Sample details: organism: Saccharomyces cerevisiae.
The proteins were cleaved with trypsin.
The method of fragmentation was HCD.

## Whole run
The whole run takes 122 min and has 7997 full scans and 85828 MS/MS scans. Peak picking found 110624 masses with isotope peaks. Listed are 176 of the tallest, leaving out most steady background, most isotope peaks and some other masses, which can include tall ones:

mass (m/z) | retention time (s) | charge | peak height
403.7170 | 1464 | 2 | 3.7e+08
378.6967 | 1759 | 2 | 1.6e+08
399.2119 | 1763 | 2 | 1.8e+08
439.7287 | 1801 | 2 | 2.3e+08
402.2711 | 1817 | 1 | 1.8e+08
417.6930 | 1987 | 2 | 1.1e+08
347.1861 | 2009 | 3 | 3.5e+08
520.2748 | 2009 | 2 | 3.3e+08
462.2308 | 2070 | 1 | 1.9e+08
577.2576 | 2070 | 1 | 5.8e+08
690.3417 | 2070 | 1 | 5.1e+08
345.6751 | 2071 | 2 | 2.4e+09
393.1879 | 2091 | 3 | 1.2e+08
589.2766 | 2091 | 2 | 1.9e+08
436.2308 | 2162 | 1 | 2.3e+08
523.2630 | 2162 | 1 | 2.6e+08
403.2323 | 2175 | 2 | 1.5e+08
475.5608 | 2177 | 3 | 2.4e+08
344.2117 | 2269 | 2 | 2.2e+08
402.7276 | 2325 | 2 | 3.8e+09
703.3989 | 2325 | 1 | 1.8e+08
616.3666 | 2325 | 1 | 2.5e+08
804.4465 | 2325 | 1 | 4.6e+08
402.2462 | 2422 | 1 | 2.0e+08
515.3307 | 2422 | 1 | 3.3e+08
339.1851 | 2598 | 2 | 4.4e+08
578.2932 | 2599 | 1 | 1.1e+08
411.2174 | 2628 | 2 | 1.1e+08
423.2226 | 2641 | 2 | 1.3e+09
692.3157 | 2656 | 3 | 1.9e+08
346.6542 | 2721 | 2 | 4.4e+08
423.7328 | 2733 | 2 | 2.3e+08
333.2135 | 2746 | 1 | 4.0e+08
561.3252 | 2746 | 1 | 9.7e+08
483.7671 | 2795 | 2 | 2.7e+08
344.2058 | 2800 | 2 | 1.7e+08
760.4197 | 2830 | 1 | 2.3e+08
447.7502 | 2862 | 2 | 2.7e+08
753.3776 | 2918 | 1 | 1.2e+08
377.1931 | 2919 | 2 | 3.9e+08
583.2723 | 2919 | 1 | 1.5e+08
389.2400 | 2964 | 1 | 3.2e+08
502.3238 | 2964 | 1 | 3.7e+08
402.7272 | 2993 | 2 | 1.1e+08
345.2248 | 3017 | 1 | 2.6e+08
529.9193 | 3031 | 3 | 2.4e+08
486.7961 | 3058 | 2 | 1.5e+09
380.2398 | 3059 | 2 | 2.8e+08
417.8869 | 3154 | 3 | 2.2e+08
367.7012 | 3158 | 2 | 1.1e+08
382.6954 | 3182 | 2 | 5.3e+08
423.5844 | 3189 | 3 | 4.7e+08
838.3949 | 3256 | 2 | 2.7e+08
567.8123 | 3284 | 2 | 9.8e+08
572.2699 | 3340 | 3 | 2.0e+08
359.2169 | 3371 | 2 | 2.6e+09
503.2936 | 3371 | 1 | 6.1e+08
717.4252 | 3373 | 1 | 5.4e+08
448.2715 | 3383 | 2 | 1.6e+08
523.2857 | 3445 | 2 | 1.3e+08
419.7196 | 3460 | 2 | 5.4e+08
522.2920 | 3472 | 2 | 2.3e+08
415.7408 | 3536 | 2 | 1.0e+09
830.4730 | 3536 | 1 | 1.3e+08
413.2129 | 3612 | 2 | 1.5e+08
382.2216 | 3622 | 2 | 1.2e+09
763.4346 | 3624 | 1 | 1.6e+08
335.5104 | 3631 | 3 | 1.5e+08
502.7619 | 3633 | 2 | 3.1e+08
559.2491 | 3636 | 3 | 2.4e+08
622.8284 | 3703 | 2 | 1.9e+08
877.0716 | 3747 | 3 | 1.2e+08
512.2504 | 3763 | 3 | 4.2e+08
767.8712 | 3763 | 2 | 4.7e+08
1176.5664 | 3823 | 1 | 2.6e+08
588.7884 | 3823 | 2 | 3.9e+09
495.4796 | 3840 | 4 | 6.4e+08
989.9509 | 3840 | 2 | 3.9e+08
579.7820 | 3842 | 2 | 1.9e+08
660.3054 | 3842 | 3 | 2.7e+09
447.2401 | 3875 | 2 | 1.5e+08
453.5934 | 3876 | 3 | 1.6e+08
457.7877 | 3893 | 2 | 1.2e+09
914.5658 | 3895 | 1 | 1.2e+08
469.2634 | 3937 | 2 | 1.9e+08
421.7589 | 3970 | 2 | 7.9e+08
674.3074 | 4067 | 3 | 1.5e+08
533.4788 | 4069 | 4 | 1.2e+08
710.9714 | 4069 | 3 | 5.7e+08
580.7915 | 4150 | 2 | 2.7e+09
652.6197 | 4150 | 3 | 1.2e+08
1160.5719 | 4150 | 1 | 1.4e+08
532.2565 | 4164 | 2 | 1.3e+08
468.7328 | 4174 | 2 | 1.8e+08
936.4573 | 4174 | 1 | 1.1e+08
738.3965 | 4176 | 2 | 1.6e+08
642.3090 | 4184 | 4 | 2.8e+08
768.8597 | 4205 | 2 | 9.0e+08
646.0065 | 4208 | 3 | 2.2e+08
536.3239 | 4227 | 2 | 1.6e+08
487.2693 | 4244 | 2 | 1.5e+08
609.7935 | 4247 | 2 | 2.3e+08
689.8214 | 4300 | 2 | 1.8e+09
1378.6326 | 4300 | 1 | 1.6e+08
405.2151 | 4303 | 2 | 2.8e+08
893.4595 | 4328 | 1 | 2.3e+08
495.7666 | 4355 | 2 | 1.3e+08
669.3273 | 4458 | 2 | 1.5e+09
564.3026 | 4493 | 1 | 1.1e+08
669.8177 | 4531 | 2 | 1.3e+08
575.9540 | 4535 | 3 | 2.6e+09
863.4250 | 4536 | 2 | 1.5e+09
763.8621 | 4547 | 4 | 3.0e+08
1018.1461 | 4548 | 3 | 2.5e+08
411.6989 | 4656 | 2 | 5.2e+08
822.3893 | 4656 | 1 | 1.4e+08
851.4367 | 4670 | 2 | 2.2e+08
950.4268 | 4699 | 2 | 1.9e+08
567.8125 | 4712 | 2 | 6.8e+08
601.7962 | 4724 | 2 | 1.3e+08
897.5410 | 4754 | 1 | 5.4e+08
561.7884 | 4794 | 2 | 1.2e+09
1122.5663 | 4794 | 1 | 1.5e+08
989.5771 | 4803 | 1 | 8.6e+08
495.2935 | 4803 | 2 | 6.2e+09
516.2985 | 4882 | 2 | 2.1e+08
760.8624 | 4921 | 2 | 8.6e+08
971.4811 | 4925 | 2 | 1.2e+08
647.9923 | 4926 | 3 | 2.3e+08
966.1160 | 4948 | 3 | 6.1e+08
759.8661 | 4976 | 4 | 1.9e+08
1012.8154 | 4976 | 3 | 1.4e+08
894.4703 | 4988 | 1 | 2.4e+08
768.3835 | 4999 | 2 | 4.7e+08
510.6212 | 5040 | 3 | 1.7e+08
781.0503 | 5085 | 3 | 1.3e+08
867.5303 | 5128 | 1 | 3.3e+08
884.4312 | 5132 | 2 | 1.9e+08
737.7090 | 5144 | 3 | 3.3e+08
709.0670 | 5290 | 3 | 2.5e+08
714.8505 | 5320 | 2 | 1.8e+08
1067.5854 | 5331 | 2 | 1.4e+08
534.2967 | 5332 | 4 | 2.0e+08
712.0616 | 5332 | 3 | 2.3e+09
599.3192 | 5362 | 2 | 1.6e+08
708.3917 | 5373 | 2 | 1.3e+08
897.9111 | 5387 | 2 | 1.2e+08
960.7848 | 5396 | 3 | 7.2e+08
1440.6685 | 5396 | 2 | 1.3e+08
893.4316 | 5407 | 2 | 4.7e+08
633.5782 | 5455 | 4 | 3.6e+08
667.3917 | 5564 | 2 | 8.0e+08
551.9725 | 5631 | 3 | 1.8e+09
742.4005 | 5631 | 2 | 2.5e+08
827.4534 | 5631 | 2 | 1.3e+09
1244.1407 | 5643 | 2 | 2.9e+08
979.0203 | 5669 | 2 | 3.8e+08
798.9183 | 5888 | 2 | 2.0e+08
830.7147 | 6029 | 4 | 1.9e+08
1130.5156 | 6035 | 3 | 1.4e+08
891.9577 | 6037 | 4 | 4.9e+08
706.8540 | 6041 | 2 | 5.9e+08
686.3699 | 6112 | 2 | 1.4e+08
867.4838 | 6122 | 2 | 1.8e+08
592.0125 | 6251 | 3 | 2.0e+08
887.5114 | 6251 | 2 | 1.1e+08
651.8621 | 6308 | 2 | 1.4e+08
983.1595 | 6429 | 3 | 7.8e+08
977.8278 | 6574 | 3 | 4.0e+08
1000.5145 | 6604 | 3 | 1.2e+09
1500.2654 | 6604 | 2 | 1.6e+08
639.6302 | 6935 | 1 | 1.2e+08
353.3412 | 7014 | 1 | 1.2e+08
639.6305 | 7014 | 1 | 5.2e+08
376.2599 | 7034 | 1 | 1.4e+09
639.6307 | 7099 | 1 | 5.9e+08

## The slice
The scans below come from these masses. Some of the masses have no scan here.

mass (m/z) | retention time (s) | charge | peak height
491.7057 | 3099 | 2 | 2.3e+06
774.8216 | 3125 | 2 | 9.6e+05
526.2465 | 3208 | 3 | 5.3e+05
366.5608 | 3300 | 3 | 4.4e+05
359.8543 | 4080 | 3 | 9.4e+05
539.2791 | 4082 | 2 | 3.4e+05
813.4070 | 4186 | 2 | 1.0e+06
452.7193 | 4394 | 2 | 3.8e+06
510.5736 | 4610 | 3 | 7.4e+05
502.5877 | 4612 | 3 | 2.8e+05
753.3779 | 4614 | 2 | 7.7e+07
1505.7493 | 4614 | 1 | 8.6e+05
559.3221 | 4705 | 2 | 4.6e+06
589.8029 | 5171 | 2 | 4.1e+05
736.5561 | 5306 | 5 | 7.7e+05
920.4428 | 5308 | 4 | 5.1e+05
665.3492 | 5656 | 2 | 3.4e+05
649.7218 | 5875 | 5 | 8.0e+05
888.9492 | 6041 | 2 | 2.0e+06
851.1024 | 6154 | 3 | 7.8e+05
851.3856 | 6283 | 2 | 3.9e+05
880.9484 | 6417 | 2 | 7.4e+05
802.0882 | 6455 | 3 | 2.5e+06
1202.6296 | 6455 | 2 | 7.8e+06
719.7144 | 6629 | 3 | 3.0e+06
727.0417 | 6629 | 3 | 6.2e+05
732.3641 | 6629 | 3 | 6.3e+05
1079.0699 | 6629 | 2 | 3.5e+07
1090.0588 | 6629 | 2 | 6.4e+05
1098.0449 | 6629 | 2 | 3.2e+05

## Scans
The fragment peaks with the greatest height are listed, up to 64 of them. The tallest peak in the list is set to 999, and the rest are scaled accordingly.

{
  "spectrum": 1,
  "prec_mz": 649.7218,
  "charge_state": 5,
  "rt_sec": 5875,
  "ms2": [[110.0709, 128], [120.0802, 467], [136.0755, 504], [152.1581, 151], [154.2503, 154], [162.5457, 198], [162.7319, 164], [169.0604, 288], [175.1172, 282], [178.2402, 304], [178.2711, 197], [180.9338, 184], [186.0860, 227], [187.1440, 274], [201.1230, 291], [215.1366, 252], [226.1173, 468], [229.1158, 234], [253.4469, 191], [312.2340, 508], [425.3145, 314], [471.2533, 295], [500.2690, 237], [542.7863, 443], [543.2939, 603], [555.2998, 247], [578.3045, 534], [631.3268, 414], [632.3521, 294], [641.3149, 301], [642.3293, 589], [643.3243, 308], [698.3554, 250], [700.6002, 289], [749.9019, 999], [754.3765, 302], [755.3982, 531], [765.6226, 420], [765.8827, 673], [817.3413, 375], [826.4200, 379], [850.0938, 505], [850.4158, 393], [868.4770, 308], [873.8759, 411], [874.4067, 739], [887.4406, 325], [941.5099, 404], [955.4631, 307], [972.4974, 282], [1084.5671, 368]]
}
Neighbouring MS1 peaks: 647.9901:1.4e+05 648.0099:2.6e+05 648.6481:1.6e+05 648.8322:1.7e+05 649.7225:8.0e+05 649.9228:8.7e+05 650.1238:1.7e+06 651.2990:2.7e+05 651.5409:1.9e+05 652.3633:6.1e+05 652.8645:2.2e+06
Best candidate: GQDFHIAGESYAGHYIPVFASEILSHKDR (0.90)
Annotation: 175.12 y1 | 555.30 y4 | 642.33 y5 | 755.40 y6 | 1084.57 y9 | 542.79 y9^2 | 578.30 y10^2 | 749.90 y13^2 | 500.27 y13^3 | 887.44 y24^3 | 186.09 b2 | 817.34 b15^2 | 873.88 b16^2 | 643.32 y11-NH3^2 | 169.06 b2-NH3 | 110.07 immonium H | 120.08 immonium F | 136.08 immonium Y

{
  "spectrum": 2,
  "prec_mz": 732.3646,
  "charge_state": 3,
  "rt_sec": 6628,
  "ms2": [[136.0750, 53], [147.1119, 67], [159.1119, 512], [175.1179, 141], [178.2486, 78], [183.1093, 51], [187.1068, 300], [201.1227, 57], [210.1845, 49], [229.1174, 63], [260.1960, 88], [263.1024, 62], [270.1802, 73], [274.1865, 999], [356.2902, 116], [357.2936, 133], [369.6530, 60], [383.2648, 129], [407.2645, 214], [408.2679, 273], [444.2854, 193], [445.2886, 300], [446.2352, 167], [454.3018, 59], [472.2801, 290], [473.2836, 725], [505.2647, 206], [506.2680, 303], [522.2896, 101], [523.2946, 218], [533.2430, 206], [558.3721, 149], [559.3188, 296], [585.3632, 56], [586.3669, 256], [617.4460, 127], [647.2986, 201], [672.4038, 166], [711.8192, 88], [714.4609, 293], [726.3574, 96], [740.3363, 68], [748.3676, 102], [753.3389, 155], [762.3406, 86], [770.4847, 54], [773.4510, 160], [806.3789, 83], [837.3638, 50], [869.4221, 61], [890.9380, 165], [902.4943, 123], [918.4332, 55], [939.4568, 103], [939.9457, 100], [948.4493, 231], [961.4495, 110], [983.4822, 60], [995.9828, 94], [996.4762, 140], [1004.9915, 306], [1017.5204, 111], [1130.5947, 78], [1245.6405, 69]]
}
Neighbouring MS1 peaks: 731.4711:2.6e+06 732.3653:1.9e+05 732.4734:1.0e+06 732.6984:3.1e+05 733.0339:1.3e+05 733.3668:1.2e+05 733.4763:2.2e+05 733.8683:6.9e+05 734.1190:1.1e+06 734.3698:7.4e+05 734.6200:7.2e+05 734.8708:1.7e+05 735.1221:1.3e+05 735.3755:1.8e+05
Best candidate: SVIDGLDVLDLDETILGDVR, carrying a calcium ion in place of two protons (+37.947 Da) at an undetermined site (0.90)
Annotation: 175.12 y1 | 274.19 y2 | 446.24 y4 | 559.32 y5 | 672.40 y6 | 773.45 y7 | 902.49 y8 | 1017.52 y9 | 1130.59 y10 | 1245.64 y11 | 890.94 y16^2 | 948.45 y17^2 | 1004.99 y18^2 | 187.11 b2 | 837.36 b8 | 995.98 y18-H2O^2 | 996.48 y18-NH3^2 | 159.11 a2 | 726.36 p-H2O^3 | 201.12 internal ID-CO | 229.12 internal ID

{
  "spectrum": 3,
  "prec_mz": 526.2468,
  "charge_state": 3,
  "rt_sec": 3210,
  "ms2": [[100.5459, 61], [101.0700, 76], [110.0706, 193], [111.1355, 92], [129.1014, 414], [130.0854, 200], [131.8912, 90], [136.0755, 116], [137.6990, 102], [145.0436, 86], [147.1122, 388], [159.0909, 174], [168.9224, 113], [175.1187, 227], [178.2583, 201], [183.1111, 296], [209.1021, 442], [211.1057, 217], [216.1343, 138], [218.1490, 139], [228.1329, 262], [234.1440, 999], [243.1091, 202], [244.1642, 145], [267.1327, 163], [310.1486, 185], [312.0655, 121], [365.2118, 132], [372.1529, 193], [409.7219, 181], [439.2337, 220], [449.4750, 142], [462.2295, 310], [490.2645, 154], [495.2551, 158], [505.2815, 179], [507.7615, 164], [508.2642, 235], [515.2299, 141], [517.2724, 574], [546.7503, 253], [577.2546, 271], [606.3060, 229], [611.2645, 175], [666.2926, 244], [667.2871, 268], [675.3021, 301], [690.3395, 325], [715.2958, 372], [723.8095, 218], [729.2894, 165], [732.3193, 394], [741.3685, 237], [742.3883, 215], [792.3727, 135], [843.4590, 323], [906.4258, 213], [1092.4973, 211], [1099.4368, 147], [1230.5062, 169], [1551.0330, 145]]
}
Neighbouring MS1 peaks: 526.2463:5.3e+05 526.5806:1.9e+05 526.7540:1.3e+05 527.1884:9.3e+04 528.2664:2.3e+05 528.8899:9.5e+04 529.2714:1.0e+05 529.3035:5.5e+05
Best candidate: LNQEWNADKEDSK (0.99)
Annotation: 147.11 y1 | 234.14 y2 | 606.31 y5 | 792.37 y7 | 906.43 y8 | 1092.50 y9 | 546.75 y9^2 | 611.26 y10^2 | 675.30 y11^2 | 732.32 y12^2 | 228.13 b2 | 129.10 y1-H2O | 130.09 y1-NH3 | 216.13 y2-H2O | 666.29 y11-H2O^2 | 723.81 y12-NH3^2 | 211.11 b2-NH3 | 372.15 internal NQE | 101.07 immonium Q | 159.09 immonium W

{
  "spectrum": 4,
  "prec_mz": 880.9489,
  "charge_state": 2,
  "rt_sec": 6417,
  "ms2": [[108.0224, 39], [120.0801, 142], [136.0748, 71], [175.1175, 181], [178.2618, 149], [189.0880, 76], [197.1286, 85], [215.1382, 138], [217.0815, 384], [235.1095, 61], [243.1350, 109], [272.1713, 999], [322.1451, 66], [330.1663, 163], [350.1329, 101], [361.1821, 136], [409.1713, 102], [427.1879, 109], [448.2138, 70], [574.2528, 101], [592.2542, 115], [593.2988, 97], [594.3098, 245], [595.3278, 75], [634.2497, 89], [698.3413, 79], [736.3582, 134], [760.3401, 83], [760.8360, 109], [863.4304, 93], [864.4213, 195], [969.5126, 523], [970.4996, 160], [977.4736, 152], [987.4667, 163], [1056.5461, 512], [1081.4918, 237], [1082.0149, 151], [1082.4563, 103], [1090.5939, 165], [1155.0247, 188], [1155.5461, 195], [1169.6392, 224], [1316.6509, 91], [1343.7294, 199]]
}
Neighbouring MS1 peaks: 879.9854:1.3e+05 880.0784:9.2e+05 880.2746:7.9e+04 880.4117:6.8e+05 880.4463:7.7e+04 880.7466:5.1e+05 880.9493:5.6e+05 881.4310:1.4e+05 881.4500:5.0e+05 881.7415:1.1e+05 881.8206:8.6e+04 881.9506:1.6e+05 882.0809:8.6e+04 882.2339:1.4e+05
Best candidate: EISDFLSPMLQLDPR (0.99)
Annotation: 175.12 y1 | 272.17 y2 | 969.51 y8 | 1056.55 y9 | 1169.64 y10 | 243.14 b2 | 330.17 b3 | 592.25 b5 | 427.19 b4-H2O | 574.25 b5-H2O | 215.14 a2 | 350.13 internal SDF | 120.08 immonium F

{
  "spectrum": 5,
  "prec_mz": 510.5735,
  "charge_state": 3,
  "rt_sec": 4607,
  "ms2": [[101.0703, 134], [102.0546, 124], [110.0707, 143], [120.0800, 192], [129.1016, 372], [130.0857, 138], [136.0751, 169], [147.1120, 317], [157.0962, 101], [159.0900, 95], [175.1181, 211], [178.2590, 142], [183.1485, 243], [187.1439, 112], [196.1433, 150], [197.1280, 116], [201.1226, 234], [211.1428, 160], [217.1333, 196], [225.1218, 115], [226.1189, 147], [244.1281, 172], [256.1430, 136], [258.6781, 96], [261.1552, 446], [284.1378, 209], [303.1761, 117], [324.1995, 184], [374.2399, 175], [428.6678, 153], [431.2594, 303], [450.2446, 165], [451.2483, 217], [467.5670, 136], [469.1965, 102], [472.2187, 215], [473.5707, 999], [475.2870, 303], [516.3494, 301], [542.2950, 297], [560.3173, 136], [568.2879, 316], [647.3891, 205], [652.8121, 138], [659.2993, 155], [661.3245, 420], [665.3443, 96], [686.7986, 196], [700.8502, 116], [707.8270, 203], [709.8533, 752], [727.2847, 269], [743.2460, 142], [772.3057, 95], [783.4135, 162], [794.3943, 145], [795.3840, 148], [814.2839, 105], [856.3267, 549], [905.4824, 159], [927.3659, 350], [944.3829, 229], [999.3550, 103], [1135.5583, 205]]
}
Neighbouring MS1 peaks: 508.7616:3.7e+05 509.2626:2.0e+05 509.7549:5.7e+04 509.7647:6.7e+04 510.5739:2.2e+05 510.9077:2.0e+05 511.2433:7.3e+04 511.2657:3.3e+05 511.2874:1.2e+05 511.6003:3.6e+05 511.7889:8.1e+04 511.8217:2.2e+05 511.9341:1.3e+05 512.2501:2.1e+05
Best candidate: LPFESEEAQTLNK with an aluminium ion in place of three protons (+23.958 Da); the site is not settled (0.90)
Annotation: 147.11 y1 | 261.16 y2 | 374.24 y3 | 475.29 y4 | 211.14 b2 | 727.28 b6 | 856.33 b7 | 927.37 b8 | 129.10 y1-H2O | 130.09 y1-NH3 | 244.13 y2-NH3 | 183.15 a2 | 743.25 internal PFESE[Cation:Al]E | 101.07 immonium Q | 102.05 immonium E | 120.08 immonium F

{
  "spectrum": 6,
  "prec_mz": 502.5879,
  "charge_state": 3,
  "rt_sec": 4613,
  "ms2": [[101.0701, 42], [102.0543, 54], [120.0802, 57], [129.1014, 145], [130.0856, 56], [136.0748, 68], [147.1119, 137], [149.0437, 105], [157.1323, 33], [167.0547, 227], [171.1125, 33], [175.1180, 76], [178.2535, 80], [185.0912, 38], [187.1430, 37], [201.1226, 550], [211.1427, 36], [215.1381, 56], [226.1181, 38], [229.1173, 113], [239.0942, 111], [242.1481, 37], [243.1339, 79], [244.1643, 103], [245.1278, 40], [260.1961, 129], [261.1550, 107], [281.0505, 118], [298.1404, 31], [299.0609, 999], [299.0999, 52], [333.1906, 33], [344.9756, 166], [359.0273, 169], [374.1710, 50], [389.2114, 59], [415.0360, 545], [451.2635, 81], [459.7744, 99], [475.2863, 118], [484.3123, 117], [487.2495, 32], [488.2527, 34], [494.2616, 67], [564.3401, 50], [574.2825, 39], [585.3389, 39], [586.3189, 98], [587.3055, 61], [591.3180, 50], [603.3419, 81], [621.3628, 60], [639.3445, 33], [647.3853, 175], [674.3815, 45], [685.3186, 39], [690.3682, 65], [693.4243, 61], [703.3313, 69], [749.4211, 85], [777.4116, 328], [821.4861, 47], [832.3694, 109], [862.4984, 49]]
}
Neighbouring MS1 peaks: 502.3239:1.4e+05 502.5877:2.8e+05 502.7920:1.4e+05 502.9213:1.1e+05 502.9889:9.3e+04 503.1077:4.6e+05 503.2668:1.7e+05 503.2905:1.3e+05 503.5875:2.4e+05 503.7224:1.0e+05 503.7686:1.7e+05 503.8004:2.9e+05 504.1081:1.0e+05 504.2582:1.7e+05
Relative to scan 5, the neutral mass is about 23.96 Da lighter. Shared peaks include scan 5's b2, y1, y2 and y4. Shifted by that mass: scan 5's b6 to 703.33, b7 to 832.37.
Best candidate: LPFESEEAQTLNK (0.99)
Annotation: 147.11 y1 | 261.16 y2 | 475.29 y4 | 603.34 y5 | 674.38 y6 | 211.14 b2 | 487.25 b4 | 574.28 b5 | 703.33 b6 | 832.37 b7 | 129.10 y1-H2O | 130.09 y1-NH3 | 585.34 y5-H2O | 586.32 y5-NH3 | 685.32 b6-H2O | 101.07 immonium Q | 102.05 immonium E | 120.08 immonium F

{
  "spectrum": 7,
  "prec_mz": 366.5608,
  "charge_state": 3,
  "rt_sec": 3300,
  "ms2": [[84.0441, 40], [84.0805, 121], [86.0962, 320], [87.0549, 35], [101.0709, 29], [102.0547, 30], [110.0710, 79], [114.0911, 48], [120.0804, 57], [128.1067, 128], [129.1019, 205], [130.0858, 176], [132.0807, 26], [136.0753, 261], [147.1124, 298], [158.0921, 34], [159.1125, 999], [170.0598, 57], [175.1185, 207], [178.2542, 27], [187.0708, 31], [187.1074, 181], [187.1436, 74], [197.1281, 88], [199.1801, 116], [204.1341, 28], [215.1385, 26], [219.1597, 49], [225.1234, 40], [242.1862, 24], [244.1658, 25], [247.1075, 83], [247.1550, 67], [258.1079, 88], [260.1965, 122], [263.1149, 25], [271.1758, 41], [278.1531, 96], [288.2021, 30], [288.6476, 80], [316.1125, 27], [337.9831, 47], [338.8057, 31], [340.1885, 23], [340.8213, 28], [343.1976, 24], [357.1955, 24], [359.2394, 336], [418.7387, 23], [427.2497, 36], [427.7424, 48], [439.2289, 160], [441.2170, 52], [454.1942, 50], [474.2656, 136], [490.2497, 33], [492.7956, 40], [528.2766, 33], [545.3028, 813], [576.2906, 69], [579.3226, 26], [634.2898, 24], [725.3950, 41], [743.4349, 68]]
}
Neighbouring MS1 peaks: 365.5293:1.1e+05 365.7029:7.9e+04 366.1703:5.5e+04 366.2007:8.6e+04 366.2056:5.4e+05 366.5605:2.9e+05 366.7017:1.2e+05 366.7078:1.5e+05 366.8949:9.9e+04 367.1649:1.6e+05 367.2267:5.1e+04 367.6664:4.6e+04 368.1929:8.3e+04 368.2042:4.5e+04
Best candidate: LLQTRPLEK (0.65); alternatively LLQTRPELK (0.05); alternatively another sequence or form (0.30)
Annotation (top candidate): 147.11 y1 | 743.43 y6 | 492.80 y8^2 | 129.10 y1-H2O | 130.09 y1-NH3 | 427.25 y7-H2O^2 | 427.74 y7-NH3^2 | 199.18 a2 | 84.04 immonium E-H2O | 84.08 immonium K-NH3 | 86.10 immonium L/I | 101.07 immonium Q | 102.05 immonium E

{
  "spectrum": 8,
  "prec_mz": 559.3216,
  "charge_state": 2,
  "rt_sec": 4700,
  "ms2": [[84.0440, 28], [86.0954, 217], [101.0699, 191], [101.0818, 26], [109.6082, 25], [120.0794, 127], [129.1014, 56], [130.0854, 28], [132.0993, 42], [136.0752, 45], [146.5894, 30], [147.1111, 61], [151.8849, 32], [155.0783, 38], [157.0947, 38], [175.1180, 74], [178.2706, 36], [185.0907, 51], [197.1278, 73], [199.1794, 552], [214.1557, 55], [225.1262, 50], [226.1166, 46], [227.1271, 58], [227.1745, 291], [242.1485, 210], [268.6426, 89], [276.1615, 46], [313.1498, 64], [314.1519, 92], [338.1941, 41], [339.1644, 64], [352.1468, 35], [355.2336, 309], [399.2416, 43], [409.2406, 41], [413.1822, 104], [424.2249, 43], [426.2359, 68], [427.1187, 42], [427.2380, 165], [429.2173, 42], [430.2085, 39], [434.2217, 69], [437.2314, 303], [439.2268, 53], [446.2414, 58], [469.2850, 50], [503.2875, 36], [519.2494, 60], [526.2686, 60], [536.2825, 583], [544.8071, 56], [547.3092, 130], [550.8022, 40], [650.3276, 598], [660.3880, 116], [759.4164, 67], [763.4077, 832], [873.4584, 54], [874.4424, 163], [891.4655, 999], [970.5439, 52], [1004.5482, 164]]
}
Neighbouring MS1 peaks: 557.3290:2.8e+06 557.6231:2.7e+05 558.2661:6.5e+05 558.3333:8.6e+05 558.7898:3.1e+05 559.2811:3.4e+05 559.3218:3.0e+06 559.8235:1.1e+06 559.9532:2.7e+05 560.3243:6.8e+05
Best candidate: ILQLNPYTR (0.99)
Annotation: 175.12 y1 | 276.16 y2 | 439.23 y3 | 536.28 y4 | 268.64 y4^2 | 650.33 y5 | 763.41 y6 | 891.47 y7 | 446.24 y7^2 | 1004.55 y8 | 227.17 b2 | 355.23 b3 | 519.25 y4-NH3 | 873.46 y7-H2O | 874.44 y7-NH3 | 437.23 y7-H2O^2 | 199.18 a2 | 550.80 p-NH3^2 | 214.16 internal LQ-CO | 242.15 internal LQ | 84.04 immonium Q-NH3 | 86.10 immonium L/I | 101.07 immonium Q | 136.08 immonium Y

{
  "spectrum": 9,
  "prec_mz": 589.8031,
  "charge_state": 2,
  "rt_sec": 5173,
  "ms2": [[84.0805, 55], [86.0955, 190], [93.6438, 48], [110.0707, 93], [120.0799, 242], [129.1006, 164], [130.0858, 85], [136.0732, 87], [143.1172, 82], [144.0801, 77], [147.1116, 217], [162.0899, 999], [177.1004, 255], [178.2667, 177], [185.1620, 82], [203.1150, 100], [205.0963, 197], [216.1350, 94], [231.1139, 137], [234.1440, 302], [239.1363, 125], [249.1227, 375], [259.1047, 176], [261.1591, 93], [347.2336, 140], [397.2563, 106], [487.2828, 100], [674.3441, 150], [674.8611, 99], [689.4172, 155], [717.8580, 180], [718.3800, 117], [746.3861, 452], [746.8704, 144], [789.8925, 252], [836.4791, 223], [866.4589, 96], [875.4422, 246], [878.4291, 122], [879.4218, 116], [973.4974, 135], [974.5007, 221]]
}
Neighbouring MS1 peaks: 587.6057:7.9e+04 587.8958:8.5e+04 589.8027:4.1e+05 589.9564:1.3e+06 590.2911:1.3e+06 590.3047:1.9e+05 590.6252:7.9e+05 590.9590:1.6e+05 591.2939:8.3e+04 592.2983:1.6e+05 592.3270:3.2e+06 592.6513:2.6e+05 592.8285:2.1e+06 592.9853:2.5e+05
Best candidate: GFVEWYHLK (0.99)
Annotation: 147.11 y1 | 397.26 y3 | 746.39 y5 | 875.44 y6 | 974.50 y7 | 205.10 b2 | 129.10 y1-H2O | 130.09 y1-NH3 | 177.10 a2 | 84.08 immonium K-NH3 | 86.10 immonium L/I | 110.07 immonium H | 120.08 immonium F | 136.07 immonium Y

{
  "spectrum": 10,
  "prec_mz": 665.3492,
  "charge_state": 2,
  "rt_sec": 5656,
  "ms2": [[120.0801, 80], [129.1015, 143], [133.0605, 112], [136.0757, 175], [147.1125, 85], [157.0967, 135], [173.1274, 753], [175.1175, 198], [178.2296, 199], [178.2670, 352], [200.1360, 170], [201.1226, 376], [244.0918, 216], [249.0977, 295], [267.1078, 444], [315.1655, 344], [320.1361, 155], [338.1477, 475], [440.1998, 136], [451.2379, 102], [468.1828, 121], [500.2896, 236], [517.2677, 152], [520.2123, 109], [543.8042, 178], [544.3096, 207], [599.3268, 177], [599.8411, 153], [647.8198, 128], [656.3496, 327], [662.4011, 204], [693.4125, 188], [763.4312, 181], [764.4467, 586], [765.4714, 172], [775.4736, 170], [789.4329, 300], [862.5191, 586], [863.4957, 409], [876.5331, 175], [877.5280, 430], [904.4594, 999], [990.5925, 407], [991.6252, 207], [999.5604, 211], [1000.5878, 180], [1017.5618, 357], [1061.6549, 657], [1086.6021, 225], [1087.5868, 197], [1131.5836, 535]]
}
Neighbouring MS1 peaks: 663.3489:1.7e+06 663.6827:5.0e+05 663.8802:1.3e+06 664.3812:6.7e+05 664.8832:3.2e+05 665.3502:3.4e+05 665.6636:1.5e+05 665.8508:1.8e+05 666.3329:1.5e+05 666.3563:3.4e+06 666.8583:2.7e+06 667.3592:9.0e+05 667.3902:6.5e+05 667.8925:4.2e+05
Best candidate: DQSHSLNLFLR (0.99)
Annotation: 175.12 y1 | 662.40 y5 | 775.47 y6 | 862.52 y7 | 999.56 y8 | 500.29 y8^2 | 1086.60 y9 | 543.80 y9^2 | 244.09 b2 | 468.18 b4 | 599.33 y10-NH3^2 | 656.35 p-H2O^2 | 315.17 internal SLN | 120.08 immonium F | 544.31 y9^2+i

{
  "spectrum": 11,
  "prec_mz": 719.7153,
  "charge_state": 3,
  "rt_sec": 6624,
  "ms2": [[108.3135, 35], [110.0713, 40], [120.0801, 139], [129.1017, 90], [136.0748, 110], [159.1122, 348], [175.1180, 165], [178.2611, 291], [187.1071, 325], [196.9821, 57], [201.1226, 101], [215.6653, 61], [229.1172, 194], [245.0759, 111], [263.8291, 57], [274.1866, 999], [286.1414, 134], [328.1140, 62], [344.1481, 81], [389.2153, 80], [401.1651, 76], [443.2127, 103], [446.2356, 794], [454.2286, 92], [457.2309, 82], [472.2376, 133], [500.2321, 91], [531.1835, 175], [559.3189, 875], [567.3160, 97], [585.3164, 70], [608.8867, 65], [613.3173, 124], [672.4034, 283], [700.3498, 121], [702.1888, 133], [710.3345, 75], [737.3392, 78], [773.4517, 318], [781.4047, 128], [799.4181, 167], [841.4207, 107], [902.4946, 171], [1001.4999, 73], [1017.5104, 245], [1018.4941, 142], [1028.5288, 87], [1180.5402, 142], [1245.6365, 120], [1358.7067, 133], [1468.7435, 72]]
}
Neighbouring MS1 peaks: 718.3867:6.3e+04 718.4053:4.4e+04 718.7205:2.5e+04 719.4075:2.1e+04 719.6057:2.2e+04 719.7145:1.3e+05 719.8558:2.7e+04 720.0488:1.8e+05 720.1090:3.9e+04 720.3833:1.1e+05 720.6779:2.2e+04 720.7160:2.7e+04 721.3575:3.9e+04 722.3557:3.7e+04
Against scan 2, the neutral mass is about 37.95 Da lighter. The peaks in common include scan 2's y2, y4, y5, y6, y7, y8, y9 and y11. Moved by the same mass: that scan's b8 to 799.42.
Best candidate: SVIDGLDVLDLDETILGDVR (0.99)
Annotation: 175.12 y1 | 274.19 y2 | 389.22 y3 | 446.24 y4 | 559.32 y5 | 672.40 y6 | 773.45 y7 | 902.49 y8 | 1017.51 y9 | 1245.64 y11 | 1358.71 y12 | 187.11 b2 | 472.24 b5 | 585.32 b6 | 700.35 b7 | 799.42 b8 | 454.23 b5-H2O | 567.32 b6-H2O | 781.40 b8-H2O | 159.11 a2 | 201.12 internal ID-CO | 229.12 internal ID | 245.08 internal DE | 286.14 internal IDG | 401.17 internal DGLD | 443.21 internal DVLD | 457.23 internal LDLD

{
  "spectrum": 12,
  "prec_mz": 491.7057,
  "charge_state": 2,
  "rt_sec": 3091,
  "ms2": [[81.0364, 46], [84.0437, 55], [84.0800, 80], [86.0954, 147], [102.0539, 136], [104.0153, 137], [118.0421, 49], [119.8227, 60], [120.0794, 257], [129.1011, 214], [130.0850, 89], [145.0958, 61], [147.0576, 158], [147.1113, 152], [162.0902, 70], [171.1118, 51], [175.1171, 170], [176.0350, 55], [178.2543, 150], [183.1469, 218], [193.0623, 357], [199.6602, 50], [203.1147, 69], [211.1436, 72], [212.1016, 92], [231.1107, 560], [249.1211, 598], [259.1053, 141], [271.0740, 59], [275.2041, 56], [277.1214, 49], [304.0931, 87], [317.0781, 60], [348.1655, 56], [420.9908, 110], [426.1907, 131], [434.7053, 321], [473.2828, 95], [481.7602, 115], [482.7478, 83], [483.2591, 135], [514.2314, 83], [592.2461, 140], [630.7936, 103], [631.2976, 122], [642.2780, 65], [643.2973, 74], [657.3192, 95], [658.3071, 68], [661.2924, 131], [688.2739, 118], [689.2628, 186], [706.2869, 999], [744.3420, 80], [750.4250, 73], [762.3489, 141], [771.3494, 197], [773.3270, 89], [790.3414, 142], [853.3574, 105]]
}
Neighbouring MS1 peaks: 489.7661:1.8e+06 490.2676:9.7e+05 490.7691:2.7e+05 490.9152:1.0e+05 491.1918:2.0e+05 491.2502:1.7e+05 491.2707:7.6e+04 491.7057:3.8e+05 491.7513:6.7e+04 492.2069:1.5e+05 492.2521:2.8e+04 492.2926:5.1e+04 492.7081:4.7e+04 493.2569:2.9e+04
Best candidate: [+42.0106]-SFNRNEC[+71.0371] (0.40); alternatively another sequence or form (0.60)
Annotation: 193.06 y1 | 592.25 y4 | 706.29 y5 | 853.36 y6 | 790.34 b6 | 304.09 y2-H2O | 688.27 y5-H2O | 689.26 y5-NH3 | 259.11 b2-H2O | 102.05 a1 | 249.12 a2 | 762.35 a6 | 514.23 internal NRNE | 84.04 immonium E-H2O | 120.08 immonium F

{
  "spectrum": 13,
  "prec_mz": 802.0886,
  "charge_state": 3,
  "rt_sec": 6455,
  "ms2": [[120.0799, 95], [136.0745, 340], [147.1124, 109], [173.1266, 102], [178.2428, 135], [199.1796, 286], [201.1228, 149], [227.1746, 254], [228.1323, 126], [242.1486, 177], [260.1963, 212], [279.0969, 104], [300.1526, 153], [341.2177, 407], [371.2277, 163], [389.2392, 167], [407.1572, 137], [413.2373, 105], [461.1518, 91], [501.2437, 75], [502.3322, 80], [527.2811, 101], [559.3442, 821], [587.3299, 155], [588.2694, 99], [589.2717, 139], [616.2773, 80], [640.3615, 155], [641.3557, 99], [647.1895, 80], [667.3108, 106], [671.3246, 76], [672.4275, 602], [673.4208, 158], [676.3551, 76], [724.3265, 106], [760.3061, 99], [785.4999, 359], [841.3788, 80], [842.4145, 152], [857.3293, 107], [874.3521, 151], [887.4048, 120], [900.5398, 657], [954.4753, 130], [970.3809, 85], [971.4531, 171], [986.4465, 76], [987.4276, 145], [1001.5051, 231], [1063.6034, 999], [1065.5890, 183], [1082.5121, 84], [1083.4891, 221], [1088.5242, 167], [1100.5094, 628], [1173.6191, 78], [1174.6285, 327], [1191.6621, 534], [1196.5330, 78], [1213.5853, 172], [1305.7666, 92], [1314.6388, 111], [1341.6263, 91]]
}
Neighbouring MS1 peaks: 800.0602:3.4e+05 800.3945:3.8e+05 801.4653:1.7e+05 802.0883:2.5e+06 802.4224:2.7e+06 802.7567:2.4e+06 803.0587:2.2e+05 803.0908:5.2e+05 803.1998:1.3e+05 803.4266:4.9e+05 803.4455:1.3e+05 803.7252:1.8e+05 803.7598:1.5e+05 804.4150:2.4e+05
Best candidate: IINLGESDEEIQYDILGLEIK (0.99)
Annotation: 147.11 y1 | 260.20 y2 | 389.24 y3 | 559.34 y5 | 672.43 y6 | 900.54 y8 | 1063.60 y9 | 1191.66 y10 | 227.17 b2 | 341.22 b3 | 640.36 b6 | 842.41 b8 | 971.45 b9 | 1100.51 b10 | 1213.59 b11 | 371.23 y3-H2O | 1174.63 y10-NH3 | 587.33 y10-H2O^2 | 1082.51 b10-H2O | 1083.49 b10-NH3 | 199.18 a2 | 228.13 internal IN | 242.15 internal IQ | 279.10 internal YD | 300.15 internal LGE | 407.16 internal QYD | 413.24 internal LGLE | 461.15 internal ESDE | 136.07 immonium Y

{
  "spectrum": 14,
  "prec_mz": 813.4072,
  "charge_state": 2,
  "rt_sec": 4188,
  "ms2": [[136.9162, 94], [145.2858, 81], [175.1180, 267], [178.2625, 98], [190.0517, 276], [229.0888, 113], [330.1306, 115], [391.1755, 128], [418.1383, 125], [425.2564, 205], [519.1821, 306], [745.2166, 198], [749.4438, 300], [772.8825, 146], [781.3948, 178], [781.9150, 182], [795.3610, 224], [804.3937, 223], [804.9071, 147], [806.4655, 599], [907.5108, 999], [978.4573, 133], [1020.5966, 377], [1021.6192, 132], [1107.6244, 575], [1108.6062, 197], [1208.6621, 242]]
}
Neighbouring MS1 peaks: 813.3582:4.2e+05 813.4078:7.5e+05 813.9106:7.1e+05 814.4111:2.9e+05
Best candidate: [Acetyl]-M[Oxidation]NNTSITGPQVLHR (0.99)
Annotation: 175.12 y1 | 425.26 y3 | 749.44 y6 | 806.47 y7 | 907.51 y8 | 1020.60 y9 | 1107.62 y10 | 1208.66 y11 | 190.05 b1 | 418.14 b3 | 519.18 b4 | 804.39 p-H2O^2 | 804.91 p-NH3^2

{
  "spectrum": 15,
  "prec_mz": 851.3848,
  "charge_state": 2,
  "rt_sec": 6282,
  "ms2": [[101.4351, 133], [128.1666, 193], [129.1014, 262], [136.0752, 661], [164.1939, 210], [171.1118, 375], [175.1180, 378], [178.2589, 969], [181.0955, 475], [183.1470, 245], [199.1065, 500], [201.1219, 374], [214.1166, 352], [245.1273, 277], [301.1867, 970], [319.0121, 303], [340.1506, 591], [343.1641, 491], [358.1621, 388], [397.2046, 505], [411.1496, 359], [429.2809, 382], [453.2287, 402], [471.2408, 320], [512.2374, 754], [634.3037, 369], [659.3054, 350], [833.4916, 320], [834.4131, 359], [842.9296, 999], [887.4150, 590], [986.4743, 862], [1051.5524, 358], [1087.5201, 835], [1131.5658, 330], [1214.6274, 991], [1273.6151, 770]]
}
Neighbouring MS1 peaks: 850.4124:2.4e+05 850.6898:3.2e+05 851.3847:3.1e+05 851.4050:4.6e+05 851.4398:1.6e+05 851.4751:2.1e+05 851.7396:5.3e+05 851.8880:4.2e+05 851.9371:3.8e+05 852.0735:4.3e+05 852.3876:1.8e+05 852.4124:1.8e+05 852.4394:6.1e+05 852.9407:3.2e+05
Best candidate: DDPTWTVDLFN[Deamidated]SYK (0.98)
Annotation: 397.20 y3 | 512.24 y4 | 659.31 y5 | 887.42 y7 | 986.47 y8 | 1087.52 y9 | 1273.62 y10 | 129.10 y1-H2O | 411.15 b4-H2O | 136.08 immonium Y

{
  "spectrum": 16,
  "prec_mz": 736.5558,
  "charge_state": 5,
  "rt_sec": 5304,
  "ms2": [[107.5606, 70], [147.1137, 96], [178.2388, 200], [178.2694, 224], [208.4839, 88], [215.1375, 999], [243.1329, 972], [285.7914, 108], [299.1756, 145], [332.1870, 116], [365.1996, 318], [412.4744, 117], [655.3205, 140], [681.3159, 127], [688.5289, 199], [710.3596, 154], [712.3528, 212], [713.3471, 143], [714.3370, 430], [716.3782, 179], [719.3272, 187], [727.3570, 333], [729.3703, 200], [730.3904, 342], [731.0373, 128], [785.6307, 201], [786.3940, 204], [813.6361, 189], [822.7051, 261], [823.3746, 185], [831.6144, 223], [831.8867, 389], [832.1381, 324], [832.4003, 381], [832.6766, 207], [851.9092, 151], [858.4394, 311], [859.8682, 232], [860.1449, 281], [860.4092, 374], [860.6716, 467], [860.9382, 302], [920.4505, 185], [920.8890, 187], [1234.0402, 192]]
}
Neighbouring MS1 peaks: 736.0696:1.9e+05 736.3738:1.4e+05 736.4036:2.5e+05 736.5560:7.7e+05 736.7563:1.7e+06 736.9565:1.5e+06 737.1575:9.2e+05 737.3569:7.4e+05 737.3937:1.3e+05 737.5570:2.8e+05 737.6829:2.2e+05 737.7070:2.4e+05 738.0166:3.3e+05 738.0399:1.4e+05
Best candidate: LELGQGQYHSIEHYALHDNIMEEIEGPKDANK (0.90)
Annotation: 147.11 y1 | 332.19 y3 | 365.20 y7^2 | 858.44 y8 | 851.91 y15^2 | 243.13 b2 | 920.45 b16^2 | 860.41 b22^3 | 712.35 y7-NH3 | 215.14 a2 | 299.18 internal LGQ

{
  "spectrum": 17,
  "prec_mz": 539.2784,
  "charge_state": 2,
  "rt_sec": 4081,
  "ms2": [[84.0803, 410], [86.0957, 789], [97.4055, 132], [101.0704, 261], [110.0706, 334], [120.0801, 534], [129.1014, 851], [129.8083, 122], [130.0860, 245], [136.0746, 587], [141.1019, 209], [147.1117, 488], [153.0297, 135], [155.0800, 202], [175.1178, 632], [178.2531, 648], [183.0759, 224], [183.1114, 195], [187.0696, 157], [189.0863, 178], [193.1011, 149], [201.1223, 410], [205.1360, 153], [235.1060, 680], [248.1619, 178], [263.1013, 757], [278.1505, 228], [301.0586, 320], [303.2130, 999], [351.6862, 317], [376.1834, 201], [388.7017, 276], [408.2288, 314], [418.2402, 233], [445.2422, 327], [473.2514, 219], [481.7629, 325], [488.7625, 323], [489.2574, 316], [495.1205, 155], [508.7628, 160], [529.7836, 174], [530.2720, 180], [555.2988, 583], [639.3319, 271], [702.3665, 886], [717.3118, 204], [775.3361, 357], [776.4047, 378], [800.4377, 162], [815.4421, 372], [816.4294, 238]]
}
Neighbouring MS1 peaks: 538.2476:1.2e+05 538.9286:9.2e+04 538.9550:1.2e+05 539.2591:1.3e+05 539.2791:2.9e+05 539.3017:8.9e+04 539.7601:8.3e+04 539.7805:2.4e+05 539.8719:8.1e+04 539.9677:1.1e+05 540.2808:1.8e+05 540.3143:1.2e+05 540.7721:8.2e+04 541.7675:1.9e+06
Best candidate: DFLFHDKR (0.99)
Annotation: 175.12 y1 | 303.21 y2 | 418.24 y3 | 555.30 y4 | 278.15 y4^2 | 702.37 y5 | 351.69 y5^2 | 815.44 y6 | 408.23 y6^2 | 481.76 y7^2 | 263.10 b2 | 376.18 b3 | 775.34 b6 | 473.25 y7-NH3^2 | 235.11 a2 | 530.27 p-H2O^2 | 84.08 immonium K-NH3 | 86.10 immonium L/I | 110.07 immonium H | 120.08 immonium F

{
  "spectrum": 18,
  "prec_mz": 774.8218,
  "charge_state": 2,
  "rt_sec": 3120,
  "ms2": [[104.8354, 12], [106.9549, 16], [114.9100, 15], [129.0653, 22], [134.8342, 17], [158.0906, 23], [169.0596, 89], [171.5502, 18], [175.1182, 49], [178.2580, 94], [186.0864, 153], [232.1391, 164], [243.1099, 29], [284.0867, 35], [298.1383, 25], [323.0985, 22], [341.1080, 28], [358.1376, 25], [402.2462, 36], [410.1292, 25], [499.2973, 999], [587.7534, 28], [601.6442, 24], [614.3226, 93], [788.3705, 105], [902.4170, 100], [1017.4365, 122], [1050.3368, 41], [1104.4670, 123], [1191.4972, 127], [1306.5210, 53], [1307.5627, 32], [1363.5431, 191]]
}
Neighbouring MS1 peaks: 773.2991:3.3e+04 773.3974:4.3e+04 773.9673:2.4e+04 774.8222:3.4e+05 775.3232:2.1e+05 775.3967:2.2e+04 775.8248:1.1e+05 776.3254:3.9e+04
Best candidate: GQGDSSDNC[+71.0371]DPGLGR (0.90)
Annotation: 175.12 y1 | 232.14 y2 | 402.25 y4 | 499.30 y5 | 614.32 y6 | 788.37 y7 | 902.42 y8 | 1017.44 y9 | 1104.47 y10 | 1191.50 y11 | 1306.52 y12 | 1363.54 y13 | 186.09 b2 | 243.11 b3 | 358.14 b4 | 1050.34 b10 | 169.06 b2-NH3 | 341.11 b4-NH3 | 158.09 a2

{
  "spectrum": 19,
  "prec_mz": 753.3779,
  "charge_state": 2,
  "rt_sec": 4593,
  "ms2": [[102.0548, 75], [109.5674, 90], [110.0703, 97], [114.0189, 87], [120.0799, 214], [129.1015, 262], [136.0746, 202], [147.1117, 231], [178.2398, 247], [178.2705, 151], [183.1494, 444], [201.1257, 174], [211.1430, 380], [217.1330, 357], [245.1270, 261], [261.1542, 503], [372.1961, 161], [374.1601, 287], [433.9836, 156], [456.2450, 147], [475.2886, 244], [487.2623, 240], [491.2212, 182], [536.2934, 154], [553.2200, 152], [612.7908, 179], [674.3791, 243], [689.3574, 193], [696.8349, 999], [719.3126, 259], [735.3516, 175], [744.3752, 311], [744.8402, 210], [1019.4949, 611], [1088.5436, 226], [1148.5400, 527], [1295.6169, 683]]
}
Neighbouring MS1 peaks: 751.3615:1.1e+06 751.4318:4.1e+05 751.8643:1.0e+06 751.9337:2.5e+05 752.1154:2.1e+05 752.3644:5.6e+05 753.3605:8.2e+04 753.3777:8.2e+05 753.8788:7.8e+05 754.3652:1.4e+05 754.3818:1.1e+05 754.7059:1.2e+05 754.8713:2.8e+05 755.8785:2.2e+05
The same neutral mass as scan 6, at another charge and at about the same time. Shared peaks include that scan's b2, y1, y2, y4 and y6.
Best candidate: LPFESEEAQTLNK (0.99)
Annotation: 147.11 y1 | 261.15 y2 | 475.29 y4 | 674.38 y6 | 1019.49 y9 | 1148.54 y10 | 1295.62 y11 | 696.83 y12^2 | 211.14 b2 | 129.10 y1-H2O | 183.15 a2 | 744.38 p-H2O^2 | 217.13 internal PF-CO | 245.13 internal PF | 102.05 immonium E | 120.08 immonium F

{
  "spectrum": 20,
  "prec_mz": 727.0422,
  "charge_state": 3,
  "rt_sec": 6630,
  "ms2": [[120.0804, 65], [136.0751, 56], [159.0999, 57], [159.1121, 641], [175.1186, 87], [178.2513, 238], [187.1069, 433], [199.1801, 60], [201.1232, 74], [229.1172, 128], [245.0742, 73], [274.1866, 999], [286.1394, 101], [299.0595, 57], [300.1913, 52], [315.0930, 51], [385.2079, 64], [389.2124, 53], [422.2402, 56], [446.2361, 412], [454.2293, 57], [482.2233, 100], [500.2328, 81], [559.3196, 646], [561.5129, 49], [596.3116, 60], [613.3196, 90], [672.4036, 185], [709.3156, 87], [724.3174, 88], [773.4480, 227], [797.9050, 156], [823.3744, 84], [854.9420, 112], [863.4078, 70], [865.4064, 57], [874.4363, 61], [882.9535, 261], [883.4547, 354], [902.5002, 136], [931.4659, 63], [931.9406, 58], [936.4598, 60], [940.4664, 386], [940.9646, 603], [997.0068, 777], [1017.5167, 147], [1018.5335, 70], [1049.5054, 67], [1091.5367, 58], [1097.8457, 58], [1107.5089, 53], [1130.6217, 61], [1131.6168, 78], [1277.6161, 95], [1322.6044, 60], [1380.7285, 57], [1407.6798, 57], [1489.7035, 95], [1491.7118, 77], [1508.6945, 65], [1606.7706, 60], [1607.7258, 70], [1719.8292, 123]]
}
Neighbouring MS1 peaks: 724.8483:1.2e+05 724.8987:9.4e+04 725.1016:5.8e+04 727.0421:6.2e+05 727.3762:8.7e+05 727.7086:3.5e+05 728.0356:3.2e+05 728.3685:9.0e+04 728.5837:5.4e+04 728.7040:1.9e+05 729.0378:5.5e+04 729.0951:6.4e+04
Relative to scan 11, this peptide measures about 21.98 Da heavier. Shared peaks include that scan's y2, y3, y4, y5, y6, y7, y8 and y9.
Best candidate: SVIDGLDVLDLDETILGDVR plus a sodium ion in place of a proton (+21.982 Da), site not determined (0.90)
Annotation: 175.12 y1 | 274.19 y2 | 389.21 y3 | 446.24 y4 | 559.32 y5 | 672.40 y6 | 773.45 y7 | 902.50 y8 | 1017.52 y9 | 1130.62 y10 | 797.91 y14^2 | 882.95 y16^2 | 940.47 y17^2 | 997.01 y18^2 | 187.11 b2 | 300.19 b3 | 1049.51 b10 | 1277.62 b12 | 874.44 y16-NH3^2 | 931.47 y17-H2O^2 | 931.94 y17-NH3^2 | 454.23 b5-H2O | 1489.70 b14-H2O | 159.11 a2 | 201.12 internal ID-CO | 229.12 internal ID | 245.07 internal DE | 286.14 internal IDG | 385.21 internal VIDG | 883.45 y16^2+i | 940.96 y17^2+i | 1131.62 y10+i

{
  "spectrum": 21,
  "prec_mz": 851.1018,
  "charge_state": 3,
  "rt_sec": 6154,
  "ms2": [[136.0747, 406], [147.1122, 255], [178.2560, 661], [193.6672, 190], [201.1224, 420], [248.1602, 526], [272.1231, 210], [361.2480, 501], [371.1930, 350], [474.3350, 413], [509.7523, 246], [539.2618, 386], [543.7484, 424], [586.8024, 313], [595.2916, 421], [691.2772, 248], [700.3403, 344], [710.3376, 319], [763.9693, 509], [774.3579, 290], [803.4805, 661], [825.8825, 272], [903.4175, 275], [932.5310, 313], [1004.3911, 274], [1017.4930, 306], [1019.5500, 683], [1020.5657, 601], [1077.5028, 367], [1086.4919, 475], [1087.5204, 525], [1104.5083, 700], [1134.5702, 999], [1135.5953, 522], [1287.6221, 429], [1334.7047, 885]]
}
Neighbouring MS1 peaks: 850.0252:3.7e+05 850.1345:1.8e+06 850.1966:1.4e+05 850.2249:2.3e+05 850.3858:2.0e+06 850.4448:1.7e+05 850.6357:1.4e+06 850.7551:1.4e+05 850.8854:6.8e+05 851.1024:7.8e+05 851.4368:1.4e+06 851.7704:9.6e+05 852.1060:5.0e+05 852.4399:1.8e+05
Best candidate: YGELVHGFNSISLDSESELLLTK (0.99)
Annotation: 147.11 y1 | 248.16 y2 | 361.25 y3 | 474.34 y4 | 803.48 y7 | 932.53 y8 | 1019.55 y9 | 1134.57 y10 | 1334.70 y12 | 1017.49 b9 | 1104.51 b10 | 1086.49 b10-H2O | 543.75 b10-H2O^2 | 1287.62 b12-NH3 | 700.34 b13-H2O^2 | 1087.52 b20-NH3^2 | 201.12 internal SI | 136.07 immonium Y

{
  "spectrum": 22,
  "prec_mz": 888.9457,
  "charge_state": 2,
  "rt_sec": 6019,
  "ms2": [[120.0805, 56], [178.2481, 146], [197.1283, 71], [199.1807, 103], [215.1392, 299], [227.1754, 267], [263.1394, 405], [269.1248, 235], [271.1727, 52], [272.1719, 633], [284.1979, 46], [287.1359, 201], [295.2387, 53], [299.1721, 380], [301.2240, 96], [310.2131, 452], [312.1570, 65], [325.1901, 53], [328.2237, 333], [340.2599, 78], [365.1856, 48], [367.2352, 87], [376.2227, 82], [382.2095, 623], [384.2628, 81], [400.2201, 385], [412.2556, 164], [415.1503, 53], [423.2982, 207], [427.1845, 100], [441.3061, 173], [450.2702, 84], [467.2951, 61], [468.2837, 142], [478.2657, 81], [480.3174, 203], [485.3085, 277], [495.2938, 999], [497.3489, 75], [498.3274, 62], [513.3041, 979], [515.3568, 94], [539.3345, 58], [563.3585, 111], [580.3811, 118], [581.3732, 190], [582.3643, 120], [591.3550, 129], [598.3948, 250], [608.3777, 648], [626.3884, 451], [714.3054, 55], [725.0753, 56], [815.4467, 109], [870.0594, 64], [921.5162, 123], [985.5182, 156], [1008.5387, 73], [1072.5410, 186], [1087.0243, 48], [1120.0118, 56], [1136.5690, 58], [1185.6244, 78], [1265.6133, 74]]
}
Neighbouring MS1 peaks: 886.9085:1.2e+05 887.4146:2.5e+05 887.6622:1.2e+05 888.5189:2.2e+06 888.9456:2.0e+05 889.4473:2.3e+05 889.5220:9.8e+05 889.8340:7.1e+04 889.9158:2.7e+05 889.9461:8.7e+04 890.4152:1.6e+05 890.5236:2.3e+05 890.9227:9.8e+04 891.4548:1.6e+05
Relative to scan 4, the neutral mass is about 15.99 Da heavier. The peaks in common include scan 4's y2. Shifted by that mass: scan 4's y8 to 985.52, y9 to 1072.54, y10 to 1185.62.
Best candidate: EISDFLSPM[Oxidation]LQLDPR (0.90)
Annotation: 272.17 y2 | 985.52 y8 | 1072.54 y9 | 1185.62 y10 | 921.52 y8-CH4SO | 312.16 b3-H2O | 427.18 b4-H2O | 215.14 a2 | 120.08 immonium F

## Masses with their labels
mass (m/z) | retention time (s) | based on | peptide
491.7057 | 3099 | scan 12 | [+42.0106]-SFNRNEC[+71.0371] (only a guess)
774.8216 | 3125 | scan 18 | GQGDSSDNC[+71.0371]DPGLGR
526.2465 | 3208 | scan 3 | LNQEWNADKEDSK
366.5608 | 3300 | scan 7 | LLQTRPLEK (uncertain)
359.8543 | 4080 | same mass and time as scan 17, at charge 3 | DFLFHDKR
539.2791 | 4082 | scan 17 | DFLFHDKR
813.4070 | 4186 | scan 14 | [Acetyl]-M[Oxidation]NNTSITGPQVLHR
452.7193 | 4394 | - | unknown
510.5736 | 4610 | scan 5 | LPFESEEAQTLNK + an aluminium ion in place of three protons (+23.958 Da) (site open)
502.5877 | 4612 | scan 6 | LPFESEEAQTLNK
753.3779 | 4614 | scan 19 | LPFESEEAQTLNK
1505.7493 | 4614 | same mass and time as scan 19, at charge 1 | LPFESEEAQTLNK
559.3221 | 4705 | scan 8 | ILQLNPYTR
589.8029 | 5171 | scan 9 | GFVEWYHLK
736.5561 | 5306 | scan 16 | LELGQGQYHSIEHYALHDNIMEEIEGPKDANK
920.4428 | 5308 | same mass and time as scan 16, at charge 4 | LELGQGQYHSIEHYALHDNIMEEIEGPKDANK
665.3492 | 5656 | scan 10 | DQSHSLNLFLR
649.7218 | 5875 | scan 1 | GQDFHIAGESYAGHYIPVFASEILSHKDR
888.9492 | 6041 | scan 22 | EISDFLSPM[Oxidation]LQLDPR
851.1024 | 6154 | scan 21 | YGELVHGFNSISLDSESELLLTK
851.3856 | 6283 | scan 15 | DDPTWTVDLFN[Deamidated]SYK
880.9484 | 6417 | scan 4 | EISDFLSPMLQLDPR
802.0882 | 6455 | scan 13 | IINLGESDEEIQYDILGLEIK
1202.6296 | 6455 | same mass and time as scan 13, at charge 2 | IINLGESDEEIQYDILGLEIK
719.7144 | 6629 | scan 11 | SVIDGLDVLDLDETILGDVR
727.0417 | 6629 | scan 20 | SVIDGLDVLDLDETILGDVR and a sodium ion in place of a proton (+21.982 Da), position not fixed by the fragments
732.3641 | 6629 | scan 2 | SVIDGLDVLDLDETILGDVR and a calcium ion in place of two protons (+37.947 Da), position not fixed by the fragments
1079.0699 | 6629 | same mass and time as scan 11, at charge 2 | SVIDGLDVLDLDETILGDVR
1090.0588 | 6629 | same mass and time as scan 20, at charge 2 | SVIDGLDVLDLDETILGDVR and a sodium ion in place of a proton (+21.982 Da), position not fixed by the fragments
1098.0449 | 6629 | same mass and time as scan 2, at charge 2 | SVIDGLDVLDLDETILGDVR with a calcium ion in place of two protons (+37.947 Da) (unlocalised)